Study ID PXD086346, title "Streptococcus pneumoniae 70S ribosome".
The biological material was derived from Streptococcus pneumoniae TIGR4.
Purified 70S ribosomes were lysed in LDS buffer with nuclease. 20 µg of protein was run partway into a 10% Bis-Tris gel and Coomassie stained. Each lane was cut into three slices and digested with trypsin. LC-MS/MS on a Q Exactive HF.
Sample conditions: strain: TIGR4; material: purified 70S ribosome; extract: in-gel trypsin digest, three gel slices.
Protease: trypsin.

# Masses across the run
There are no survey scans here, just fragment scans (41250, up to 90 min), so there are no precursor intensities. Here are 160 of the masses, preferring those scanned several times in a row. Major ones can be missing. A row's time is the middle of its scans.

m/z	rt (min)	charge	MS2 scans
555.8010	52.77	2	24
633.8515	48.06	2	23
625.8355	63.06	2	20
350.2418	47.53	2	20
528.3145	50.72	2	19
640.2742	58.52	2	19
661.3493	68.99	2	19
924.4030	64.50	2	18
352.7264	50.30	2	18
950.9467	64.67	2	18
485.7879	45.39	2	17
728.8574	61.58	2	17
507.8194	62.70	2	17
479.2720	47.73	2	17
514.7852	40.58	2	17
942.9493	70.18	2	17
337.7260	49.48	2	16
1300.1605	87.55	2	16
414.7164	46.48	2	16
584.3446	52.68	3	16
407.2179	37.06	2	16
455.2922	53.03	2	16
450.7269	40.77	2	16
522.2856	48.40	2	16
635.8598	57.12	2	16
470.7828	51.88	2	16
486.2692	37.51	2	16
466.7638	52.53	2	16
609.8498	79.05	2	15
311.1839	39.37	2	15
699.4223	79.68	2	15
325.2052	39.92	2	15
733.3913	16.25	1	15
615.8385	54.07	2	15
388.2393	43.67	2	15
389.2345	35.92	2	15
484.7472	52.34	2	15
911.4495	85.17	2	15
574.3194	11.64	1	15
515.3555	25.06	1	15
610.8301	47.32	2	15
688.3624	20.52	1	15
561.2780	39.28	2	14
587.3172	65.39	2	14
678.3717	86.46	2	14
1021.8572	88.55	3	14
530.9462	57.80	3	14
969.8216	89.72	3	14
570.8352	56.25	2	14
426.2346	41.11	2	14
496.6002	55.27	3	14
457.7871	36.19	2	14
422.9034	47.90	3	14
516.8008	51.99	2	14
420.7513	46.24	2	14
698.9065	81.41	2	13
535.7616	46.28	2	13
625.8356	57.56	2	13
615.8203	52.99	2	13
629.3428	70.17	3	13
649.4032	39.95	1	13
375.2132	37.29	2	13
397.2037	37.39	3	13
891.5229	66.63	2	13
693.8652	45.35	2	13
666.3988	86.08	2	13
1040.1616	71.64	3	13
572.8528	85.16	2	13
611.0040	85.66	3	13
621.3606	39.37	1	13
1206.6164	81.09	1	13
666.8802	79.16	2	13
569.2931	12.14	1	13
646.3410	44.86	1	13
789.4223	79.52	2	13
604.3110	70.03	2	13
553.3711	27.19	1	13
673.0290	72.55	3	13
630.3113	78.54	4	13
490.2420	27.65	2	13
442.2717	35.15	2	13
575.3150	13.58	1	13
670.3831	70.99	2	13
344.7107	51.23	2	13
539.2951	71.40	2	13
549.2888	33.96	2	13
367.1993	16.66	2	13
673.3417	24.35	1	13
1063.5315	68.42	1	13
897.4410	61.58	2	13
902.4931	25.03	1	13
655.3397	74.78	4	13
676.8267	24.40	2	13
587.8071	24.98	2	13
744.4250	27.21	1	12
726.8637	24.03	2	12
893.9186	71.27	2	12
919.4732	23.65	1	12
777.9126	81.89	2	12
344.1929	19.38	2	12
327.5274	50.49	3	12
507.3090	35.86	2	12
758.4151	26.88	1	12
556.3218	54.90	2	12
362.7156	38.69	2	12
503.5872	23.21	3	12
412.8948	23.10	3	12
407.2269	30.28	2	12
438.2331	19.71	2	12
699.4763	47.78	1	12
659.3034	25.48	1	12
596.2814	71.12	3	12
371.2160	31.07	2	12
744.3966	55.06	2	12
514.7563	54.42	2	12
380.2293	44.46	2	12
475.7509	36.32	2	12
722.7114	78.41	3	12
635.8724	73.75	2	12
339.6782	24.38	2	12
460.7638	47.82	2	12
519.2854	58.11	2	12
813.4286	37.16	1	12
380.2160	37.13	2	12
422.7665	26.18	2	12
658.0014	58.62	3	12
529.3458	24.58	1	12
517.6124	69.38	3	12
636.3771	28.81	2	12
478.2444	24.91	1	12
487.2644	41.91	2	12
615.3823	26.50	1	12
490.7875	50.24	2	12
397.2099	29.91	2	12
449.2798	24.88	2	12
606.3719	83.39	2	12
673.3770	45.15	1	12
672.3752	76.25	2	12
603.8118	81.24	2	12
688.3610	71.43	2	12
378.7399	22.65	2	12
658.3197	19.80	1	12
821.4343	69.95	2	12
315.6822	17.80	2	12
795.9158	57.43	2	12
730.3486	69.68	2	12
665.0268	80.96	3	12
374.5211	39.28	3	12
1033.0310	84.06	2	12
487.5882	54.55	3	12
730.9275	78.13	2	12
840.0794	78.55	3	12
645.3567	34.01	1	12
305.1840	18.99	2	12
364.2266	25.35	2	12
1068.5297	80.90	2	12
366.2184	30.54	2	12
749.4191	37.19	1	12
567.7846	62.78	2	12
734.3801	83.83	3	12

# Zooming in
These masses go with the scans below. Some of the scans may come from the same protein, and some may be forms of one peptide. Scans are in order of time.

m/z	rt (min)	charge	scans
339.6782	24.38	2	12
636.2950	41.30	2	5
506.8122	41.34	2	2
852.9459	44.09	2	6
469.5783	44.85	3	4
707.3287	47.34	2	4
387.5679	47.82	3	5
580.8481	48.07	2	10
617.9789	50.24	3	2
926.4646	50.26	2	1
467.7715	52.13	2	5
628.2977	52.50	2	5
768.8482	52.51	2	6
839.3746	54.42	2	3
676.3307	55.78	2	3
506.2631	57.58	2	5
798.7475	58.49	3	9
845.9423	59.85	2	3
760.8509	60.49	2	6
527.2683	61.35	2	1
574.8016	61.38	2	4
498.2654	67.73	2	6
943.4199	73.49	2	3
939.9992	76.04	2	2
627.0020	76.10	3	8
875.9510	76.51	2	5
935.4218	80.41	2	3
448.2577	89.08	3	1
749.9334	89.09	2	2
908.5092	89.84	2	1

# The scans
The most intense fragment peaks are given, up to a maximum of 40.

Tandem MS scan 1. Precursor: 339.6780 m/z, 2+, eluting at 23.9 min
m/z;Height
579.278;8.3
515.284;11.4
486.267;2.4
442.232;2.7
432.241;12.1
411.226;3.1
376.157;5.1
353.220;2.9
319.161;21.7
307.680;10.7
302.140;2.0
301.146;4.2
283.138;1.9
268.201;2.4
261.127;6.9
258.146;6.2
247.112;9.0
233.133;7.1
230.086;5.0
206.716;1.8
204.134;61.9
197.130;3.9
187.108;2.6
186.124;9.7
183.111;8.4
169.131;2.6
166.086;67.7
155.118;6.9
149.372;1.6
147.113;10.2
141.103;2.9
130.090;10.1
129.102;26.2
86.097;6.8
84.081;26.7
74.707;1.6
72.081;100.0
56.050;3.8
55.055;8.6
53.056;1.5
Likeliest peptide: unknown

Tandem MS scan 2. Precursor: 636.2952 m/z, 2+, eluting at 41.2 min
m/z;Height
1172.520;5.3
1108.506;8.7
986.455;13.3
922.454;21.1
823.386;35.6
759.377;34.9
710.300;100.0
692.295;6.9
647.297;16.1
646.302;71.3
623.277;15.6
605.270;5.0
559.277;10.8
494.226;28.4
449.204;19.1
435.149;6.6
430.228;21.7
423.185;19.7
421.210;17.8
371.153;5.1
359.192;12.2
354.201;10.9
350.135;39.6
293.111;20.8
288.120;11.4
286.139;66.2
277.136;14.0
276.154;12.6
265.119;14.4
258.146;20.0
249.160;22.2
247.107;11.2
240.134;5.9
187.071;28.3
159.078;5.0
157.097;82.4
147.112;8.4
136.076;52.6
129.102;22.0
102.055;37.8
Likeliest peptide: VGEYISEAM(ox)EK
ID confidence: confident, 99%
Close rivals: none
Protein: Chaperonin GroEL (groEL, P0A335)
Annotated peaks:
102.055 → imm(E)
129.102 → a2
136.076 → imm(Y)
147.112 → y1
157.097 → b2
159.078 → internal-GE-CO
187.071 → internal-GE
258.146 → a3
265.119 → internal-EY-CO
276.154 → y2
286.139 → b3
288.120 → internal-SEA
293.111 → internal-EY
350.135 → internal-GEY
359.192 → y3-CH4SO
421.210 → a4
423.185 → y3
430.228 → y4-CH4SO
449.204 → b4
494.226 → y4
605.270 → y5-H2O
623.277 → y5
646.302 → y6-CH4SO
692.295 → y6-H2O
710.300 → y6
823.386 → y7
922.454 → y8-CH4SO
986.455 → y8
1172.520 → y10

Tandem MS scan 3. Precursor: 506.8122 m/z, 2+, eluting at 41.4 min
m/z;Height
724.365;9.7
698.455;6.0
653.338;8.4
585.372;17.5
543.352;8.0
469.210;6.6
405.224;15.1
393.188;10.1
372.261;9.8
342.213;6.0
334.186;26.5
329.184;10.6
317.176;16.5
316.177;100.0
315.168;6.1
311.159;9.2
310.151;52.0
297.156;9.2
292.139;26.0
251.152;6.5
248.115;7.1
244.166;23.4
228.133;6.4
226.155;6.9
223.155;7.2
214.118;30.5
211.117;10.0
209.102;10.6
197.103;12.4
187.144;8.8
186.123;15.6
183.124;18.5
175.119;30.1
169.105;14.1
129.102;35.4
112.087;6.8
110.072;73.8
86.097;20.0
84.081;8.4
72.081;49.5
Likeliest peptide: VNTINVKPK
ID confidence: confident, 99%
Close rivals: none
Protein: Large ribosomal subunit protein uL23 (rplW, Q97SV3)
Annotated peaks:
72.081 → imm(V)
84.081 → imm(K-NH3)
86.097 → imm(L/I)
129.102 → y1-H2O
186.123 → a2
214.118 → b2
226.155 → y2-H2O
244.166 → y2
297.156 → b3-H2O
315.168 → b3
329.184 → internal-NTI
342.213 → internal-NVK
372.261 → y3
585.372 → y5
698.455 → y6

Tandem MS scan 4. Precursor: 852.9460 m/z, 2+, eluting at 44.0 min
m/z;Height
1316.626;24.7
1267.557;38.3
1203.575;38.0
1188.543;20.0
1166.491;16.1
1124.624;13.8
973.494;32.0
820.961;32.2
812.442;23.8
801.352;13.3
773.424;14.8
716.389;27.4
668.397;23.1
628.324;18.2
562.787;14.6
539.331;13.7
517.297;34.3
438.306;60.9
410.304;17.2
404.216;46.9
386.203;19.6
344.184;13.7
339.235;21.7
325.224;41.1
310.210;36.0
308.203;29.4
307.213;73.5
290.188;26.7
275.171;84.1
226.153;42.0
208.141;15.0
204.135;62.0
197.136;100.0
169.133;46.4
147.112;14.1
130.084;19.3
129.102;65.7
Likeliest peptide: KPVITESSM(ox)AQLEAGK
ID confidence: confident, 99%
Close rivals: none
Protein: Large ribosomal subunit protein uL23 (rplW, Q97SV3)
Annotated peaks:
129.102 → y1-H2O
130.084 → y1-NH3
147.112 → y1
204.135 → y2
208.141 → b2-H2O
226.153 → b2
275.171 → y3
307.213 → b3-H2O
308.203 → b3-NH3
310.210 → internal-PVI
325.224 → b3
344.184 → internal-ITE
386.203 → y4-H2O
404.216 → y4
438.306 → b4
517.297 → y5
628.324 → y6-NH3
668.397 → b6
716.389 → y7
973.494 → y10-CH4SO

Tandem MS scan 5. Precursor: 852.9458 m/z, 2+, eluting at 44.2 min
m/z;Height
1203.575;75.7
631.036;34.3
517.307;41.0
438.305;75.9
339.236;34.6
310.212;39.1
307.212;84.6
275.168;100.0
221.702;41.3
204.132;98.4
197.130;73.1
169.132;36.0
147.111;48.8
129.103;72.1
The same precursor as scan 4 and at about the same time. Shared peaks include scan 4's b4, y1, y2, y3 and y5.
Likeliest peptide: KPVITESSM(ox)AQLEAGK
ID confidence: fairly confident, 90%
Close rivals: none
Protein: Large ribosomal subunit protein uL23 (rplW, Q97SV3)
Annotated peaks:
147.111 → y1
204.132 → y2
275.168 → y3
307.212 → b3-H2O
310.212 → internal-PVI
438.305 → b4
517.307 → y5
1203.575 → y12-CH4SO

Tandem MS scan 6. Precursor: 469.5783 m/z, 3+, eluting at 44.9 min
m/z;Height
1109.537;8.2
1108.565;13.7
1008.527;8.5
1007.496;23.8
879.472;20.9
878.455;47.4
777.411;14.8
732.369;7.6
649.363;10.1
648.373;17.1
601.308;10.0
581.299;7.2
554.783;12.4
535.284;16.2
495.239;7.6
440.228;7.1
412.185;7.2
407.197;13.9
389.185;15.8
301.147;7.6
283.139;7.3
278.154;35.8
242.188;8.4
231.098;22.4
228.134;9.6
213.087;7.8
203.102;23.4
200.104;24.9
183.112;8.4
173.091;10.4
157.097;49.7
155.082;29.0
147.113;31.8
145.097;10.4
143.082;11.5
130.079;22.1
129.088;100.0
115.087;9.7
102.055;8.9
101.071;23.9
Likeliest peptide: VGAATETELKEMK
ID confidence: confident, 99%
Close rivals: none
Protein: Chaperonin GroEL (groEL, P0A335)
Annotated peaks:
102.055 → imm(E)
115.087 → internal-AA-CO
143.082 → internal-AA
145.097 → internal-AT-CO
147.113 → y1
155.082 → internal-AT-H2O
157.097 → b2
173.091 → internal-AT
200.104 → internal-GAA
203.102 → internal-TE-CO
213.087 → internal-TE-H2O
228.134 → b3
231.098 → internal-TE
242.188 → internal-LK
278.154 → y2
389.185 → y3-H2O
407.197 → y3
535.284 → y4
554.783 → y9²⁺
581.299 → y10-H2O²⁺
648.373 → y5
777.411 → y6
878.455 → y7
1007.496 → y8
1108.565 → y9

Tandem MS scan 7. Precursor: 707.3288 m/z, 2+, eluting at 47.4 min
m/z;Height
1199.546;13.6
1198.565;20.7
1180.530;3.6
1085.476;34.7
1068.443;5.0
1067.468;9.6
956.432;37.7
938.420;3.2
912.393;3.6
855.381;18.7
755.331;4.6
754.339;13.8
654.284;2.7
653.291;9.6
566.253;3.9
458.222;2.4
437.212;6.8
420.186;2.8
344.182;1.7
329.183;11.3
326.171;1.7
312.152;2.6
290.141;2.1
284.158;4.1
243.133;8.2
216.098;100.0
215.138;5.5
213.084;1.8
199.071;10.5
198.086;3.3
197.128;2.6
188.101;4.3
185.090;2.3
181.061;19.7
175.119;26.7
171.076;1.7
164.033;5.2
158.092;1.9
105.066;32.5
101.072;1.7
Likeliest peptide: SQIETTTSEFDR
ID confidence: confident, 99%
Close rivals: none
Protein: Chaperonin GroEL (groEL, P0A335)
Annotated peaks:
101.072 → imm(Q)
158.092 → y1-NH3
175.119 → y1
188.101 → a2
198.086 → b2-H2O
199.071 → b2-NH3
215.138 → internal-IE-CO
216.098 → b2
243.133 → internal-IE
290.141 → y2
312.152 → b3-NH3
326.171 → internal-IET-H2O
329.183 → b3
344.182 → internal-IET
420.186 → y3-NH3
437.212 → y3
458.222 → b4
566.253 → y4
653.291 → y5
754.339 → y6
855.381 → y7
938.420 → y8-H2O
956.432 → y8
1067.468 → y9-H2O
1068.443 → y9-NH3
1085.476 → y9
1180.530 → y10-H2O
1198.565 → y10

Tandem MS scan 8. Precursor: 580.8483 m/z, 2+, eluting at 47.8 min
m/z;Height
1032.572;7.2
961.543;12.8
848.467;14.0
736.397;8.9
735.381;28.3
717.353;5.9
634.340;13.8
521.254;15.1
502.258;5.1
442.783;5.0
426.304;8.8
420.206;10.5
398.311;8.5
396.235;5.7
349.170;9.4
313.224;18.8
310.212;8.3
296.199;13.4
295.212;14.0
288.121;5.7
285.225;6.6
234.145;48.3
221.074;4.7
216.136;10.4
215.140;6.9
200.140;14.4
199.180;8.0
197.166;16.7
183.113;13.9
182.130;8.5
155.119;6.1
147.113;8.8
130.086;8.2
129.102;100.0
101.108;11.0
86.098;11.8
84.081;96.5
Likeliest peptide: KAIITLTADSK
ID confidence: confident, 99%
Close rivals: none
Protein: Large ribosomal subunit protein uL23 (rplW, Q97SV3)
Annotated peaks:
84.081 → imm(K-NH3)
86.098 → imm(L/I)
101.108 → a1
129.102 → y1-H2O
130.086 → y1-NH3
147.113 → y1
182.130 → b2-H2O
183.113 → b2-NH3
200.140 → b2
215.140 → internal-IT
216.136 → y2-H2O
234.145 → y2
285.225 → a3
295.212 → b3-H2O
296.199 → b3-NH3
313.224 → b3
349.170 → y3
398.311 → a4
420.206 → y4
426.304 → b4
521.254 → y5
634.340 → y6
735.381 → y7
848.467 → y8
961.543 → y9
1032.572 → y10

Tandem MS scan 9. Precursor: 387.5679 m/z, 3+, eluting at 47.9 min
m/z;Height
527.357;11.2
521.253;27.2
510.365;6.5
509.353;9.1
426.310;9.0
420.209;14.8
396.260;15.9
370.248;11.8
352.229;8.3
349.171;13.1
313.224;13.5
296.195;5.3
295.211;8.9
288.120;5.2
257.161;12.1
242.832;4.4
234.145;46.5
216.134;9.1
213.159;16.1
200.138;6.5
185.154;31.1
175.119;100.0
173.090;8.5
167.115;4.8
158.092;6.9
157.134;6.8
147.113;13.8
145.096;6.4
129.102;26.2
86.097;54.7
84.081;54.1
The same neutral mass as scan 8, at another charge and at about the same time. Shared peaks include scan 8's b2, b3, b4, y1, y2, y3, y4 and y5.
Likeliest peptide: KAIITLTADSK
ID confidence: confident, 99%
Close rivals: none
Protein: Large ribosomal subunit protein uL23 (rplW, Q97SV3)
Annotated peaks:
84.081 → imm(K-NH3)
86.097 → imm(L/I)
129.102 → y1-H2O
145.096 → internal-TA-CO
147.113 → y1
173.090 → internal-TA
200.138 → b2
216.134 → y2-H2O
234.145 → y2
288.120 → internal-TAD
295.211 → b3-H2O
296.195 → b3-NH3
313.224 → b3
349.171 → y3
420.209 → y4
426.310 → b4
509.353 → b5-H2O
521.253 → y5
527.357 → b5

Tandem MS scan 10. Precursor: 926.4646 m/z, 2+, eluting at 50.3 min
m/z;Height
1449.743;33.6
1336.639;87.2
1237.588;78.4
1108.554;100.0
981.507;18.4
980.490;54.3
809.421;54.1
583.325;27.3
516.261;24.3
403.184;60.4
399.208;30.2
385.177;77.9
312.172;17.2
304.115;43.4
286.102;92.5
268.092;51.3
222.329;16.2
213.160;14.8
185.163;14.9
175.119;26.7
Likeliest peptide: DSTVIVEGAGNPEAISHR
ID confidence: confident, 99%
Close rivals: none
Protein: Chaperonin GroEL (groEL, P0A335)
Annotated peaks:
175.119 → y1
185.163 → internal-VI-CO
213.160 → internal-VI
286.102 → b3-H2O
304.115 → b3
312.172 → y2
385.177 → b4-H2O
399.208 → y3
403.184 → b4
516.261 → b5
583.325 → y5
809.421 → y7
980.490 → y9
1108.554 → y11
1237.588 → y12
1336.639 → y13
1449.743 → y14

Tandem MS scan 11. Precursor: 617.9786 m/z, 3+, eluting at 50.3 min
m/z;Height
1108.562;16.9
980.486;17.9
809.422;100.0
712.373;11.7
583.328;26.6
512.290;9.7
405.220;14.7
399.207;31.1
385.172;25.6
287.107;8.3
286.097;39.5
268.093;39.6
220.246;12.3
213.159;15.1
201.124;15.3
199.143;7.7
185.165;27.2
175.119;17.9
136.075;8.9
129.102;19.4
Same neutral mass as scan 10, in a different charge state and at about the same time. The peaks in common include scan 10's y1, y3, y5, y7, y9 and y11.
Likeliest peptide: DSTVIVEGAGNPEAISHR
ID confidence: fairly confident, 90%
Close rivals: none
Protein: Chaperonin GroEL (groEL, P0A335)
Annotated peaks:
175.119 → y1
185.165 → internal-VI-CO
201.124 → internal-TV
213.159 → internal-VI
286.097 → b3-H2O
385.172 → b4-H2O
399.207 → y3
405.220 → y7²⁺
512.290 → y4
583.328 → y5
712.373 → y6
809.422 → y7
980.486 → y9
1108.562 → y11

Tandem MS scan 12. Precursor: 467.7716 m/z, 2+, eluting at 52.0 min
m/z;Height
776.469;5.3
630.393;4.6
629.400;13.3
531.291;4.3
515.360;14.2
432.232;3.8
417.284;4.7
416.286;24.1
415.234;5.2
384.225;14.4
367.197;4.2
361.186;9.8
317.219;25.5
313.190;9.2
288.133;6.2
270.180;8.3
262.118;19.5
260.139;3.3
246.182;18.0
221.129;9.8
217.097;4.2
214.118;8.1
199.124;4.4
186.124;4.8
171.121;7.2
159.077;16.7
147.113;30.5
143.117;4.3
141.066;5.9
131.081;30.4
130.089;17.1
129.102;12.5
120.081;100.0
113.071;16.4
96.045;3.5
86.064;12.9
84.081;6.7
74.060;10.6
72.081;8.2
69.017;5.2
Likeliest peptide: GTFNVVAVK
ID confidence: confident, 99%
Close rivals: none
Protein: Chaperonin GroEL (groEL, P0A335)
Annotated peaks:
72.081 → imm(V)
74.060 → imm(T)
84.081 → imm(K-NH3)
120.081 → imm(F)
129.102 → y1-H2O
131.081 → a2
141.066 → b2-H2O
147.113 → y1
159.077 → b2
186.124 → internal-NV-CO
214.118 → internal-NV
246.182 → y2
262.118 → internal-FN
270.180 → internal-VVA
288.133 → b3-H2O
313.190 → internal-NVV
317.219 → y3
361.186 → internal-FNV
384.225 → internal-NVVA
416.286 → y4
515.360 → y5
629.400 → y6
776.469 → y7

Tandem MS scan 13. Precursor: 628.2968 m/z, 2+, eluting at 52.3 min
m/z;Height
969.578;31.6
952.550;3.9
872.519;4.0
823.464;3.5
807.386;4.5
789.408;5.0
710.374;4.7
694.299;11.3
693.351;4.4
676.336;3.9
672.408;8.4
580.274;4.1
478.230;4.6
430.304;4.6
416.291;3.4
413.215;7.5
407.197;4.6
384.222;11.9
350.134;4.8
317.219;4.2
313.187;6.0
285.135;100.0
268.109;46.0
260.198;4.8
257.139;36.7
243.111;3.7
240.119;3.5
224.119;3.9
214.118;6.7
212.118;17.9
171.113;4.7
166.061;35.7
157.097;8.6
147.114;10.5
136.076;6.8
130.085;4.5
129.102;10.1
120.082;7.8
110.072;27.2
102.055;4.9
Relative to scan 2, the neutral mass is about 16.00 Da lighter. The peaks in common include that scan's b2 and y1. Moved by the same mass: that scan's y3 to 407.197, y4 to 478.230, y6 to 694.299, y7 to 807.386.
Likeliest peptide: VGEYISEAMEK
ID confidence: fairly confident, 90%
Close rivals: none
Protein: Chaperonin GroEL (groEL, P0A335)
Annotated peaks:
102.055 → imm(E)
129.102 → a2
130.085 → y1-NH3
136.076 → imm(Y)
147.114 → y1
157.097 → b2
407.197 → y3
478.230 → y4
694.299 → y6
807.386 → y7

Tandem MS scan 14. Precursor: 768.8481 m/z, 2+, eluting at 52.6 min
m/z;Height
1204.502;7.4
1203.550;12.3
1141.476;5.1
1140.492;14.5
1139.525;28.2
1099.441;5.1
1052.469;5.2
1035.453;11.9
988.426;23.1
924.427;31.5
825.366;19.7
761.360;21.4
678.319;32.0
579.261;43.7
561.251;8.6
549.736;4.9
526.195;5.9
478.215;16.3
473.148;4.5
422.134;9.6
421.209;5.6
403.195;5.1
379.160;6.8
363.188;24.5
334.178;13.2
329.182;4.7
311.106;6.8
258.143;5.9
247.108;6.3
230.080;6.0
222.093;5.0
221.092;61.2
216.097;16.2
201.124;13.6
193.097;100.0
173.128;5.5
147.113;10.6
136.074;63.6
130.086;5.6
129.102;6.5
Likeliest peptide: GYLSQYM(ox)VTDSEK
ID confidence: confident, 99%
Close rivals: none
Protein: Chaperonin GroEL (groEL, P0A335)
Annotated peaks:
129.102 → y1-H2O
130.086 → y1-NH3
136.074 → imm(Y)
147.113 → y1
173.128 → internal-LS-CO
193.097 → a2
201.124 → internal-LS
216.097 → internal-SQ
221.092 → b2
258.143 → y2-H2O
311.106 → internal-YM(ox)
329.182 → internal-LSQ
334.178 → b3
363.188 → y3
379.160 → internal-SQY
403.195 → b4-H2O
421.209 → b4
478.215 → y4
526.195 → internal-SQYM(ox)
561.251 → y5-H2O
579.261 → y5
825.366 → y7
924.427 → y8-CH4SO
988.426 → y8
1139.525 → y10-CH4SO

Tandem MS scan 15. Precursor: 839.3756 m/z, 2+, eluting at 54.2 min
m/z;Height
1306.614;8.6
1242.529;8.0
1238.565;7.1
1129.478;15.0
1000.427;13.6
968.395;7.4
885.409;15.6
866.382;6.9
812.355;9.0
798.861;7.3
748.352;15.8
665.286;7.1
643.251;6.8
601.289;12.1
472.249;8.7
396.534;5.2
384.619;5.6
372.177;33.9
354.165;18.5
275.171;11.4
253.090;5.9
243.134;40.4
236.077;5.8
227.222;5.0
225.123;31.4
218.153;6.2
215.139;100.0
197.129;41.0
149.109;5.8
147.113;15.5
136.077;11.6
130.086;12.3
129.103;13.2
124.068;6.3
Likeliest peptide: EIELEDHFENM(ox)GAK
ID confidence: confident, 99%
Close rivals: none
Protein: Chaperonin GroEL (groEL, P0A335)
Annotated peaks:
129.103 → y1-H2O
130.086 → y1-NH3
147.113 → y1
215.139 → a2
218.153 → y2
225.123 → b2-H2O
243.134 → b2
275.171 → y3
354.165 → b3-H2O
372.177 → b3
472.249 → y5-CH4SO
665.286 → y6
812.355 → y7
866.382 → b7

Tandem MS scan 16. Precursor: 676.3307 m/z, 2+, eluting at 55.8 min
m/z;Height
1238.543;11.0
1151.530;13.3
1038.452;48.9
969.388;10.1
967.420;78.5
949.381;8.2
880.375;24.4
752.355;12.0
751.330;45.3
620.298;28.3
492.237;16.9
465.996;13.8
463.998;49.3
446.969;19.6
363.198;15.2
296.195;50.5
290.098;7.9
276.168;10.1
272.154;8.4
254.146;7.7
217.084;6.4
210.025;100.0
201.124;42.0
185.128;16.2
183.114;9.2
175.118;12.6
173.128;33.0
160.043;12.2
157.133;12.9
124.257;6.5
Likeliest peptide: LSLASEMQESTR
ID confidence: leaning, 75%
Close rivals: VTLASEMQESTR, doubtful, 25%
Protein: Lipoprotein (SP_1560, A0A0H2UQV5), if the peptide is right
Annotated peaks (top candidate):
157.133 → internal-LA-CO
173.128 → a2
175.118 → y1
183.114 → b2-H2O
185.128 → internal-LA
201.124 → b2
276.168 → y2
296.195 → b3-H2O
363.198 → y3
492.237 → y4
620.298 → y5
751.330 → y6
880.375 → y7
967.420 → y8
1038.452 → y9
1151.530 → y10

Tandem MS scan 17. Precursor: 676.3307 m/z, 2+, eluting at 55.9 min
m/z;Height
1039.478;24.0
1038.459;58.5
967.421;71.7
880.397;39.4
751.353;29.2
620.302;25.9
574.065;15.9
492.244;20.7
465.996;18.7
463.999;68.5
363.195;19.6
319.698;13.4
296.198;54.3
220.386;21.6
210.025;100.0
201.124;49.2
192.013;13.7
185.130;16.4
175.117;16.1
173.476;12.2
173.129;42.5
Likeliest peptide: VTLASEMQESTR
ID confidence: tentative, 55%
Close rivals: LSLASEMQESTR, doubtful, 35%
Annotated peaks (top candidate):
173.129 → a2
175.117 → y1
185.130 → internal-LA
201.124 → b2
296.198 → b3-H2O
363.195 → y3
492.244 → y4
620.302 → y5
751.353 → y6
880.397 → y7
967.421 → y8
1038.459 → y9

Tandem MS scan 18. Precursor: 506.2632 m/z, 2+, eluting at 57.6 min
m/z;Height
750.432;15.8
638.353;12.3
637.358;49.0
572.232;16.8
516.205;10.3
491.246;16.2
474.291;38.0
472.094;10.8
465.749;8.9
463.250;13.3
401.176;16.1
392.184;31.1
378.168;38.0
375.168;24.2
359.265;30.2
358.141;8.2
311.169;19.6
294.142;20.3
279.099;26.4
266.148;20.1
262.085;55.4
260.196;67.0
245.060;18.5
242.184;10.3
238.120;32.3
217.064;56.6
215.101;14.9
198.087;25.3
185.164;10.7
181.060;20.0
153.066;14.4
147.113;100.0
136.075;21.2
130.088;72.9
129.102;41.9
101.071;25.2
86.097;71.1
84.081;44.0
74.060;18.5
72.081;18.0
Likeliest peptide: M(ox)NLYDVIK
ID confidence: confident, 99%
Close rivals: none
Protein: Large ribosomal subunit protein uL23 (rplW, Q97SV3)
Annotated peaks:
72.081 → imm(V)
84.081 → imm(K-NH3)
86.097 → imm(L/I)
129.102 → y1-H2O
136.075 → imm(Y)
147.113 → y1
198.087 → b2-CH4SO
215.101 → internal-DV
242.184 → y2-H2O
245.060 → b2-NH3
260.196 → y2
262.085 → b2
279.099 → internal-YD
311.169 → b3-CH4SO
358.141 → b3-NH3
359.265 → y3
375.168 → b3
378.168 → internal-YDV
392.184 → internal-LYD
474.291 → y4
491.246 → internal-LYDV
637.358 → y5
750.432 → y6

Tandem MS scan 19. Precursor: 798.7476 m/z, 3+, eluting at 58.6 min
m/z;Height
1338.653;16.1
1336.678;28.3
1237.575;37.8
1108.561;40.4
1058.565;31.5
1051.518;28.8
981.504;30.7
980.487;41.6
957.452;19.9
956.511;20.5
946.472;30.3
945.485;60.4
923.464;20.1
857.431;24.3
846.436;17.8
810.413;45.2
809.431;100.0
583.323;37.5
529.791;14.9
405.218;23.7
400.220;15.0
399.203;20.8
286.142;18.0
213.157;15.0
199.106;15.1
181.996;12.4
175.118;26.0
Compared with scan 10, this peptide measures about 542.31 Da heavier. Shared peaks include scan 10's y1, y3, y5, y7, y9, y11 and y12. Moved by the same mass: scan 10's b3 to 846.436 (b8 here), b4 to 945.485 (b9 here), b5 to 1058.565 (b10 here).
Likeliest peptide: VTVDKDSTVIVEGAGNPEAISHR
ID confidence: confident, 99%
Close rivals: none
Protein: Chaperonin GroEL (groEL, P0A335)
Annotated peaks:
175.118 → y1
213.157 → internal-VI
399.203 → y3
405.218 → y7²⁺
529.791 → b10²⁺
583.323 → y5
809.431 → y7
846.436 → b8
923.464 → y8
945.485 → b9
980.487 → y9
981.504 → y19-H2O²⁺
1051.518 → y10
1058.565 → b10
1108.561 → y11
1237.575 → y12
1336.678 → y13

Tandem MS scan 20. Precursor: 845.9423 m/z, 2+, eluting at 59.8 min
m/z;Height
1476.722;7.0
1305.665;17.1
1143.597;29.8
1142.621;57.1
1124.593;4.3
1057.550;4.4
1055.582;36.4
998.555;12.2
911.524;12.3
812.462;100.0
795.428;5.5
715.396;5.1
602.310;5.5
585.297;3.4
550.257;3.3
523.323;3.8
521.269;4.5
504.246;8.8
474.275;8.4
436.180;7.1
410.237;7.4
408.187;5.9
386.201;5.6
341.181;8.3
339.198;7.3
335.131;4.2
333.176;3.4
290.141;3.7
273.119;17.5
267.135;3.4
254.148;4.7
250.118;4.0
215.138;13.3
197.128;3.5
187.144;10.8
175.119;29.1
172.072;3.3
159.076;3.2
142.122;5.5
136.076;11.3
Likeliest peptide: ITGNYSGSVPLQAIDR
ID confidence: confident, 99%
Close rivals: none
Protein: Lipoprotein (SP_1560, A0A0H2UQV5)
Annotated peaks:
136.076 → imm(Y)
159.076 → internal-TG
172.072 → internal-GN
175.119 → y1
187.144 → a2
197.128 → b2-H2O
215.138 → b2
254.148 → b3-H2O
273.119 → y2-NH3
290.141 → y2
335.131 → internal-GNY
339.198 → internal-PLQ
341.181 → internal-GSVP
386.201 → b4
410.237 → internal-PLQA
436.180 → internal-TGNY
474.275 → y4
523.323 → internal-PLQAI
585.297 → y5-NH3
602.310 → y5
715.396 → y6
795.428 → y7-NH3
812.462 → y7
911.524 → y8
998.555 → y9
1055.582 → y10
1124.593 → y11-H2O
1142.621 → y11
1305.665 → y12
1476.722 → y14

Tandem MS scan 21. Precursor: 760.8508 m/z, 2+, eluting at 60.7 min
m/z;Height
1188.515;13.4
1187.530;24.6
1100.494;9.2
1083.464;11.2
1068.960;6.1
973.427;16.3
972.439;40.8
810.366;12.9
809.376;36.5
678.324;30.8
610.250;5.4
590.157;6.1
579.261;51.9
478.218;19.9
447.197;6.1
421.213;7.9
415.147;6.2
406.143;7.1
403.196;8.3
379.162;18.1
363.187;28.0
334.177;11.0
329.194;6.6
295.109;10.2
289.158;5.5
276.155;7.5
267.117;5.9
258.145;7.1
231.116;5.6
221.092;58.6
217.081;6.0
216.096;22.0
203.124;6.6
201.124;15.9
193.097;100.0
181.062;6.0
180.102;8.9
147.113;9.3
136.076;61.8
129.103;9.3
Relative to scan 14, this peptide measures about 15.99 Da lighter. Recurring here: that scan's b2, b3, b4, y1, y3, y4 and y5. Moved by the same mass: that scan's y7 to 809.376, y8 to 972.439.
Likeliest peptide: GYLSQYMVTDSEK
ID confidence: confident, 99%
Close rivals: none
Protein: Chaperonin GroEL (groEL, P0A335)
Annotated peaks:
129.103 → y1-H2O
136.076 → imm(Y)
147.113 → y1
193.097 → a2
201.124 → internal-LS
216.096 → internal-SQ
217.081 → internal-TD
221.092 → b2
231.116 → internal-MV
258.145 → y2-H2O
267.117 → internal-YM-CO
276.155 → y2
295.109 → internal-YM
334.177 → b3
363.187 → y3
379.162 → internal-SQY
403.196 → b4-H2O
421.213 → b4
478.218 → y4
579.261 → y5
678.324 → y6
809.376 → y7
972.439 → y8
1083.464 → y9-NH3
1100.494 → y9
1187.530 → y10

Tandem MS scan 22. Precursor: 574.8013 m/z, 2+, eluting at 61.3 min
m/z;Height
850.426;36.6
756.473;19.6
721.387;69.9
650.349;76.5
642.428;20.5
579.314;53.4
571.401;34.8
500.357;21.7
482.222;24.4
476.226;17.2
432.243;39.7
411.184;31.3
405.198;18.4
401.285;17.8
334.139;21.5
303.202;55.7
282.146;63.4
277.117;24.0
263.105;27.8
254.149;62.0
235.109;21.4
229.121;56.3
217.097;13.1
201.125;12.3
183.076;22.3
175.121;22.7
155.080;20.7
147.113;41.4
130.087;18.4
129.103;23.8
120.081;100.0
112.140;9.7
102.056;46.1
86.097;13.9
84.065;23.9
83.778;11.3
Likeliest peptide: QAVEAAFEGVK
ID confidence: confident, 99%
Close rivals: none
Protein: Large ribosomal subunit protein uL23 (rplW, Q97SV3)
Annotated peaks:
102.056 → imm(E)
120.081 → imm(F)
129.103 → y1-H2O
130.087 → y1-NH3
147.113 → y1
183.076 → b2-NH3
277.117 → internal-FE
282.146 → b3-NH3
303.202 → y3
334.139 → internal-FEG
411.184 → b4-NH3
432.243 → y4
482.222 → b5-NH3
579.314 → y5
650.349 → y6
721.387 → y7
850.426 → y8
Looks chimeric with: FDENAAVIIR/2 at m/z 574.31, with y3 401.285, y4 500.357, y6 642.428, y7 756.473

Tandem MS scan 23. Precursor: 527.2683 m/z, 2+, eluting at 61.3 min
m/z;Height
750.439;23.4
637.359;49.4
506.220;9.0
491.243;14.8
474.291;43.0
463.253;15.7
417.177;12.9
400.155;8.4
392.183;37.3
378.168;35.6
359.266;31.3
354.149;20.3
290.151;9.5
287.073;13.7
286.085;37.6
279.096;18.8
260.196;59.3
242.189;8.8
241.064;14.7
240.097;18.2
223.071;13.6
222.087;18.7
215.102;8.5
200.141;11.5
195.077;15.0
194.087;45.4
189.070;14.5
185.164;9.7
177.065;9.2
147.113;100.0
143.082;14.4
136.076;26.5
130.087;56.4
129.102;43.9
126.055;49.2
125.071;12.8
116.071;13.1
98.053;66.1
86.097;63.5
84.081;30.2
Relative to scan 18, this peptide measures about 42.01 Da heavier. Recurring here: that scan's y1, y2, y3, y4, y5 and y6. Moved by the same mass: that scan's b3 to 417.177.
Likeliest peptide: (ac)-M(ox)NLYDVIK
ID confidence: confident, 99%
Close rivals: none
Protein: Large ribosomal subunit protein uL23 (rplW, Q97SV3)
Annotated peaks:
84.081 → imm(K-NH3)
86.097 → imm(L/I)
129.102 → y1-H2O
130.087 → y1-NH3
136.076 → imm(Y)
147.113 → y1
215.102 → internal-DV
240.097 → b2-CH4SO
260.196 → y2
279.096 → internal-YD
286.085 → b2-H2O
287.073 → b2-NH3
359.266 → y3
378.168 → internal-YDV
392.183 → internal-LYD
400.155 → b3-NH3
417.177 → b3
474.291 → y4
506.220 → internal-NLYD
637.359 → y5
750.439 → y6

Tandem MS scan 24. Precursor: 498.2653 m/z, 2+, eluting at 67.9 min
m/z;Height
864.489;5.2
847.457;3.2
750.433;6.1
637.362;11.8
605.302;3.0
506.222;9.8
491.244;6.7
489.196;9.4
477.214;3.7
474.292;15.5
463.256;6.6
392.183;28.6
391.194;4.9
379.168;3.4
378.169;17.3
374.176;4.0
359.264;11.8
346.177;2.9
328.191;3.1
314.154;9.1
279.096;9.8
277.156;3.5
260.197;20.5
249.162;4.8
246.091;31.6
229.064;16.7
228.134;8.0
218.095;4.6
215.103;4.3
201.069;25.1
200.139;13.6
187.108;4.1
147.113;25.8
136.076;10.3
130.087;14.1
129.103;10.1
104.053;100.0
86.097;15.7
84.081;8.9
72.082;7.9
Compared with scan 18, the neutral mass is about 16.00 Da lighter. Recurring here: scan 18's y1, y2, y3, y4, y5 and y6. Shifted by that mass: that scan's b2 to 246.091.
Likeliest peptide: MNLYDVIK
ID confidence: confident, 99%
Close rivals: none
Protein: Large ribosomal subunit protein uL23 (rplW, Q97SV3)
Annotated peaks:
72.082 → imm(V)
84.081 → imm(K-NH3)
86.097 → imm(L/I)
104.053 → imm(M)
129.103 → y1-H2O
130.087 → y1-NH3
136.076 → imm(Y)
147.113 → y1
187.108 → internal-DV-CO
200.139 → internal-NL-CO
215.103 → internal-DV
218.095 → a2
228.134 → internal-NL
229.064 → b2-NH3
246.091 → b2
249.162 → internal-LY-CO
260.197 → y2
277.156 → internal-LY
279.096 → internal-YD
359.264 → y3
378.169 → internal-YDV
392.183 → internal-LYD
474.292 → y4
506.222 → internal-NLYD
637.362 → y5
750.433 → y6
847.457 → y7-NH3
864.489 → y7

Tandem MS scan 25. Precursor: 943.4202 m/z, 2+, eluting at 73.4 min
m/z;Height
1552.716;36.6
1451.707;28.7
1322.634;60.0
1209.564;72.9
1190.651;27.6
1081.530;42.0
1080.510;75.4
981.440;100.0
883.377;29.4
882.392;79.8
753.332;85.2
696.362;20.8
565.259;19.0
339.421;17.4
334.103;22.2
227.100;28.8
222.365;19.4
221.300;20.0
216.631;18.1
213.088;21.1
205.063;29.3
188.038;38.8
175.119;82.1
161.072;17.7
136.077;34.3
Likeliest peptide: GM(ox)ETELEVVEGMQFDR
ID confidence: confident, 99%
Close rivals: none
Protein: Chaperonin GroEL (groEL, P0A335)
Annotated peaks:
175.119 → y1
205.063 → b2
334.103 → b3
753.332 → y6
882.392 → y7
981.440 → y8
1080.510 → y9
1209.564 → y10
1322.634 → y11
1451.707 → y12
1552.716 → y13

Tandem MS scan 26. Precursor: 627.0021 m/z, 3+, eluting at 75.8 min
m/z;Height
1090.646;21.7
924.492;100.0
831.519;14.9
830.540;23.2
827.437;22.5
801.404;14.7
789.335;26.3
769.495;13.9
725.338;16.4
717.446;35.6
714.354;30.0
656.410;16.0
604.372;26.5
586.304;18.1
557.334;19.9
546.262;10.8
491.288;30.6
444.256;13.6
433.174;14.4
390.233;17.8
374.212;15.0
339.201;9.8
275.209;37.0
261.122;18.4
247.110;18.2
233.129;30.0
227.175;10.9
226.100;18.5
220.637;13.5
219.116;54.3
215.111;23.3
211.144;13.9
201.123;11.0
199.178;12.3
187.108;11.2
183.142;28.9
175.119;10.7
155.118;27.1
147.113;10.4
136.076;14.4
Likeliest peptide: M(ox)VADLENPYILITDKK
ID confidence: confident, 99%
Close rivals: none
Protein: Chaperonin GroEL (groEL, P0A335)
Annotated peaks:
136.076 → imm(Y)
147.113 → y1
187.108 → y3-NH3²⁺
199.178 → internal-IL-CO
219.116 → a2
227.175 → internal-IL
233.129 → internal-PY-CO
247.110 → b2
261.122 → internal-PY
275.209 → y2
390.233 → y3
433.174 → b4
491.288 → y4
546.262 → b5
604.372 → y5
717.446 → y6
789.335 → b7
830.540 → y7
1090.646 → y9

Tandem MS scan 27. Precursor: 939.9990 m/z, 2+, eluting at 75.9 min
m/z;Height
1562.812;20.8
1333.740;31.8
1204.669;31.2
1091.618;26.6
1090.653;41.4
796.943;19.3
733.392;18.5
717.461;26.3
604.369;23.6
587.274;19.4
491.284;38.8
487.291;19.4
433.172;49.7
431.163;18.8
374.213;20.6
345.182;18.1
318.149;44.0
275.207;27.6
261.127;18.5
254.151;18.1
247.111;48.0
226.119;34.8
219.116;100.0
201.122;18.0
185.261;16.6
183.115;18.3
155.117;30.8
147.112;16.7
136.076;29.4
Same neutral mass as scan 26, at another charge and at about the same time. Recurring here: that scan's b2, b4, y1, y2, y4, y5 and y9.
Likeliest peptide: M(ox)VADLENPYILITDKK
ID confidence: confident, 99%
Close rivals: none
Protein: Chaperonin GroEL (groEL, P0A335)
Annotated peaks:
136.076 → imm(Y)
147.112 → y1
219.116 → a2
247.111 → b2
254.151 → b3-CH4SO
275.207 → y2
318.149 → b3
433.172 → b4
487.291 → internal-PYIL
491.284 → y4
604.369 → y5
1090.653 → y9
1333.740 → y11

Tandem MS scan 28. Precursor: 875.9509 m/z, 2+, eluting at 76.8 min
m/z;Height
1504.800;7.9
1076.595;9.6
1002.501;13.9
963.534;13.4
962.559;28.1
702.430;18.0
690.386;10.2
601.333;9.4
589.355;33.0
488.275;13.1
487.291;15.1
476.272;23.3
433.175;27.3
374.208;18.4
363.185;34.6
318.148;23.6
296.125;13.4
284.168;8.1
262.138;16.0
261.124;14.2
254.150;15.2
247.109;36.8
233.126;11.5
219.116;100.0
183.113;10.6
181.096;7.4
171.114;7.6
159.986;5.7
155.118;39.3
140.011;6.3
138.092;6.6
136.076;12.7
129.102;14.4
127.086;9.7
Compared with scan 27, this peptide measures about 128.10 Da lighter. Shared peaks include scan 27's b2, b3 and b4. Shifted by that mass: scan 27's y4 to 363.185 (y3 here), y5 to 476.272 (y4 here), y9 to 962.559 (y8 here).
Likeliest peptide: M(ox)VADLENPYILITDK
ID confidence: confident, 99%
Close rivals: none
Protein: Chaperonin GroEL (groEL, P0A335)
Annotated peaks:
129.102 → y1-H2O
136.076 → imm(Y)
171.114 → internal-VA
183.113 → b2-CH4SO
219.116 → a2
233.126 → internal-PY-CO
247.109 → b2
254.150 → b3-CH4SO
261.124 → internal-PY
262.138 → y2
318.148 → b3
363.185 → y3
374.208 → internal-PYI
433.175 → b4
476.272 → y4
487.291 → internal-PYIL
589.355 → y5
702.430 → y6
962.559 → y8
1076.595 → y9
1504.800 → y13

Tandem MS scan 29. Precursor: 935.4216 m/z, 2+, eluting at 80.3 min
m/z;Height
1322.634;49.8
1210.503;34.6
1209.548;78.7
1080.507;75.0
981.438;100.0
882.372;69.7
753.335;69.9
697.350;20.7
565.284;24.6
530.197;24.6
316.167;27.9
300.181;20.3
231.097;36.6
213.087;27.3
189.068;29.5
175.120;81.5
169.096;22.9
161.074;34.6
Against scan 25, this peptide measures about 16.00 Da lighter. The peaks in common include that scan's y1, y6, y7, y8, y9, y10 and y11. Moved by the same mass: scan 25's b2 to 189.068.
Likeliest peptide: GMETELEVVEGMQFDR
ID confidence: confident, 99%
Close rivals: none
Protein: Chaperonin GroEL (groEL, P0A335)
Annotated peaks:
161.074 → a2
175.120 → y1
189.068 → b2
213.087 → internal-ET-H2O
231.097 → internal-ET
753.335 → y6
882.372 → y7
981.438 → y8
1080.507 → y9
1209.548 → y10
1322.634 → y11

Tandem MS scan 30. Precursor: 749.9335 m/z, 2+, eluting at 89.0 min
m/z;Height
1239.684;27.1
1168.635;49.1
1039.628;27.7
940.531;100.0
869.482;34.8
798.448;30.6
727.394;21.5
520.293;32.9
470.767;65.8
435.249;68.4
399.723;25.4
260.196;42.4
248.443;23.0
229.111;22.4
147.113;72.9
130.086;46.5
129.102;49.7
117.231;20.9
Likeliest peptide: RGIETAVAAAVEALK
ID confidence: confident, 99%
Close rivals: none
Protein: Chaperonin GroEL (groEL, P0A335)
Annotated peaks:
129.102 → y1-H2O
130.086 → y1-NH3
147.113 → y1
260.196 → y2
399.723 → b8²⁺
435.249 → b9²⁺
470.767 → b10²⁺
520.293 → b11²⁺
798.448 → b8
869.482 → b9
940.531 → b10
1168.635 → b12
1239.684 → b13

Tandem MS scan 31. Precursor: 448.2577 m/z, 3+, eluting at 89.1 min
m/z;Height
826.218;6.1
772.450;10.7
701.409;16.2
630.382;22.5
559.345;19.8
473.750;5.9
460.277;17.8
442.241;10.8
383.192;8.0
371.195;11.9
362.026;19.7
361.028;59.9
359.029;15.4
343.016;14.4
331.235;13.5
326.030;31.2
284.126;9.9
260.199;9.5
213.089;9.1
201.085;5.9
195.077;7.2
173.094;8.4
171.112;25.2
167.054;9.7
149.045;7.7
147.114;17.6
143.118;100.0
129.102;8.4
Likeliest peptide: GIETAVAAAVEALK
ID confidence: confident, 99%
Close rivals: none
Protein: Chaperonin GroEL (groEL, P0A335)
Annotated peaks:
129.102 → y1-H2O
143.118 → a2
147.114 → y1
171.112 → b2
173.094 → internal-TA
260.199 → y2
331.235 → y3
371.195 → internal-AAVE
383.192 → b4-H2O
460.277 → y4
559.345 → y5
630.382 → y6
701.409 → y7
772.450 → y8

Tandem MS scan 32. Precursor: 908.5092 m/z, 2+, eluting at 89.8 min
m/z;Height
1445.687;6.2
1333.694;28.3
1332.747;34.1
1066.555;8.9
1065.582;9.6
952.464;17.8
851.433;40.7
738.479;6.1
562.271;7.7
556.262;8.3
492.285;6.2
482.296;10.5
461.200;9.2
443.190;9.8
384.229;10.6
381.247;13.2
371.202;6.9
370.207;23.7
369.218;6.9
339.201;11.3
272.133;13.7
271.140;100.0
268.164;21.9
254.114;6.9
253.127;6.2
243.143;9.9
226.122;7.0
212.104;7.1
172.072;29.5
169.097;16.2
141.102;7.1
Likeliest peptide: NGVVLPAVITPFDTIMK picked at isotope +1
ID confidence: confident, 99%
Close rivals: none
Protein: Lipoprotein (SP_1560, A0A0H2UQV5)
Annotated peaks:
141.102 → internal-PA-CO
169.097 → internal-PA
172.072 → b2
243.143 → a3
253.127 → b3-H2O
254.114 → b3-NH3
268.164 → internal-PAV
271.140 → b3
370.207 → b4
381.247 → internal-VLPA
461.200 → internal-TPFD
482.296 → internal-PAVIT
492.285 → y4
851.433 → y7
952.464 → y8
1065.582 → y9
1332.747 → y12

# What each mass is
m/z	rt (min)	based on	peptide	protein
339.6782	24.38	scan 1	unassigned	-
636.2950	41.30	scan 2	VGEYISEAM(ox)EK	groEL
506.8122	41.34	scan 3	VNTINVKPK	rplW
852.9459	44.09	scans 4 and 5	KPVITESSM(ox)AQLEAGK	rplW
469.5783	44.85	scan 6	VGAATETELKEMK	groEL
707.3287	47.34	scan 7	SQIETTTSEFDR	groEL
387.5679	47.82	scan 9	KAIITLTADSK	rplW
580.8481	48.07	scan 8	KAIITLTADSK	rplW
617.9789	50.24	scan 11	DSTVIVEGAGNPEAISHR	groEL
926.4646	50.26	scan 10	DSTVIVEGAGNPEAISHR	groEL
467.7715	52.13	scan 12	GTFNVVAVK	groEL
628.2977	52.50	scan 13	VGEYISEAMEK	groEL
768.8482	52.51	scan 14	GYLSQYM(ox)VTDSEK	groEL
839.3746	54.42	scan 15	EIELEDHFENM(ox)GAK	groEL
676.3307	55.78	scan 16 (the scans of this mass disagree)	LSLASEMQESTR (uncertain)	Lipoprotein (A0A0H2UQV5), if the peptide is right
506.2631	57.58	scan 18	M(ox)NLYDVIK	rplW
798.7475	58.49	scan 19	VTVDKDSTVIVEGAGNPEAISHR	groEL
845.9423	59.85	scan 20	ITGNYSGSVPLQAIDR	Lipoprotein (A0A0H2UQV5)
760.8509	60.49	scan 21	GYLSQYMVTDSEK	groEL
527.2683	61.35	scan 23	(ac)-M(ox)NLYDVIK	rplW
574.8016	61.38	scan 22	QAVEAAFEGVK	rplW
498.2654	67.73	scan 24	MNLYDVIK	rplW
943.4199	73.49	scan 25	GM(ox)ETELEVVEGMQFDR	groEL
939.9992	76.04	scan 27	M(ox)VADLENPYILITDKK	groEL
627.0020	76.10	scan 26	M(ox)VADLENPYILITDKK	groEL
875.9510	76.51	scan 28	M(ox)VADLENPYILITDK	groEL
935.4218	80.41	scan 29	GMETELEVVEGMQFDR	groEL
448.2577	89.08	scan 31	GIETAVAAAVEALK	groEL
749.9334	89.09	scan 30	RGIETAVAAAVEALK	groEL
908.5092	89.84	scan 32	NGVVLPAVITPFDTIMK picked at isotope +1	Lipoprotein (A0A0H2UQV5)

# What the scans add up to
- Scans 2, 6, 7, 10, 11, 12, 13, 14, 15, 19, 21, 25, 26, 27, 28, 29, 30 and 31: 13 peptides of Chaperonin GroEL (groEL, P0A335). These scans cover residues 58-71, 117-131, 156-166, 180-224, 267-275, 321-343, 349-360 and 379-391 of its 540 residues.
- Scans 3, 4, 5, 8, 9, 18, 22, 23 and 24: 5 peptides of Large ribosomal subunit protein uL23 (rplW, Q97SV3). These scans cover residues 1-24, 40-50, 54-62 and 78-88 of its 98 residues.
- Scans 20 and 32: 2 peptides of Lipoprotein (SP_1560, A0A0H2UQV5). These scans cover residues 192-224 of its 259 residues. Scan 16 may belong here too.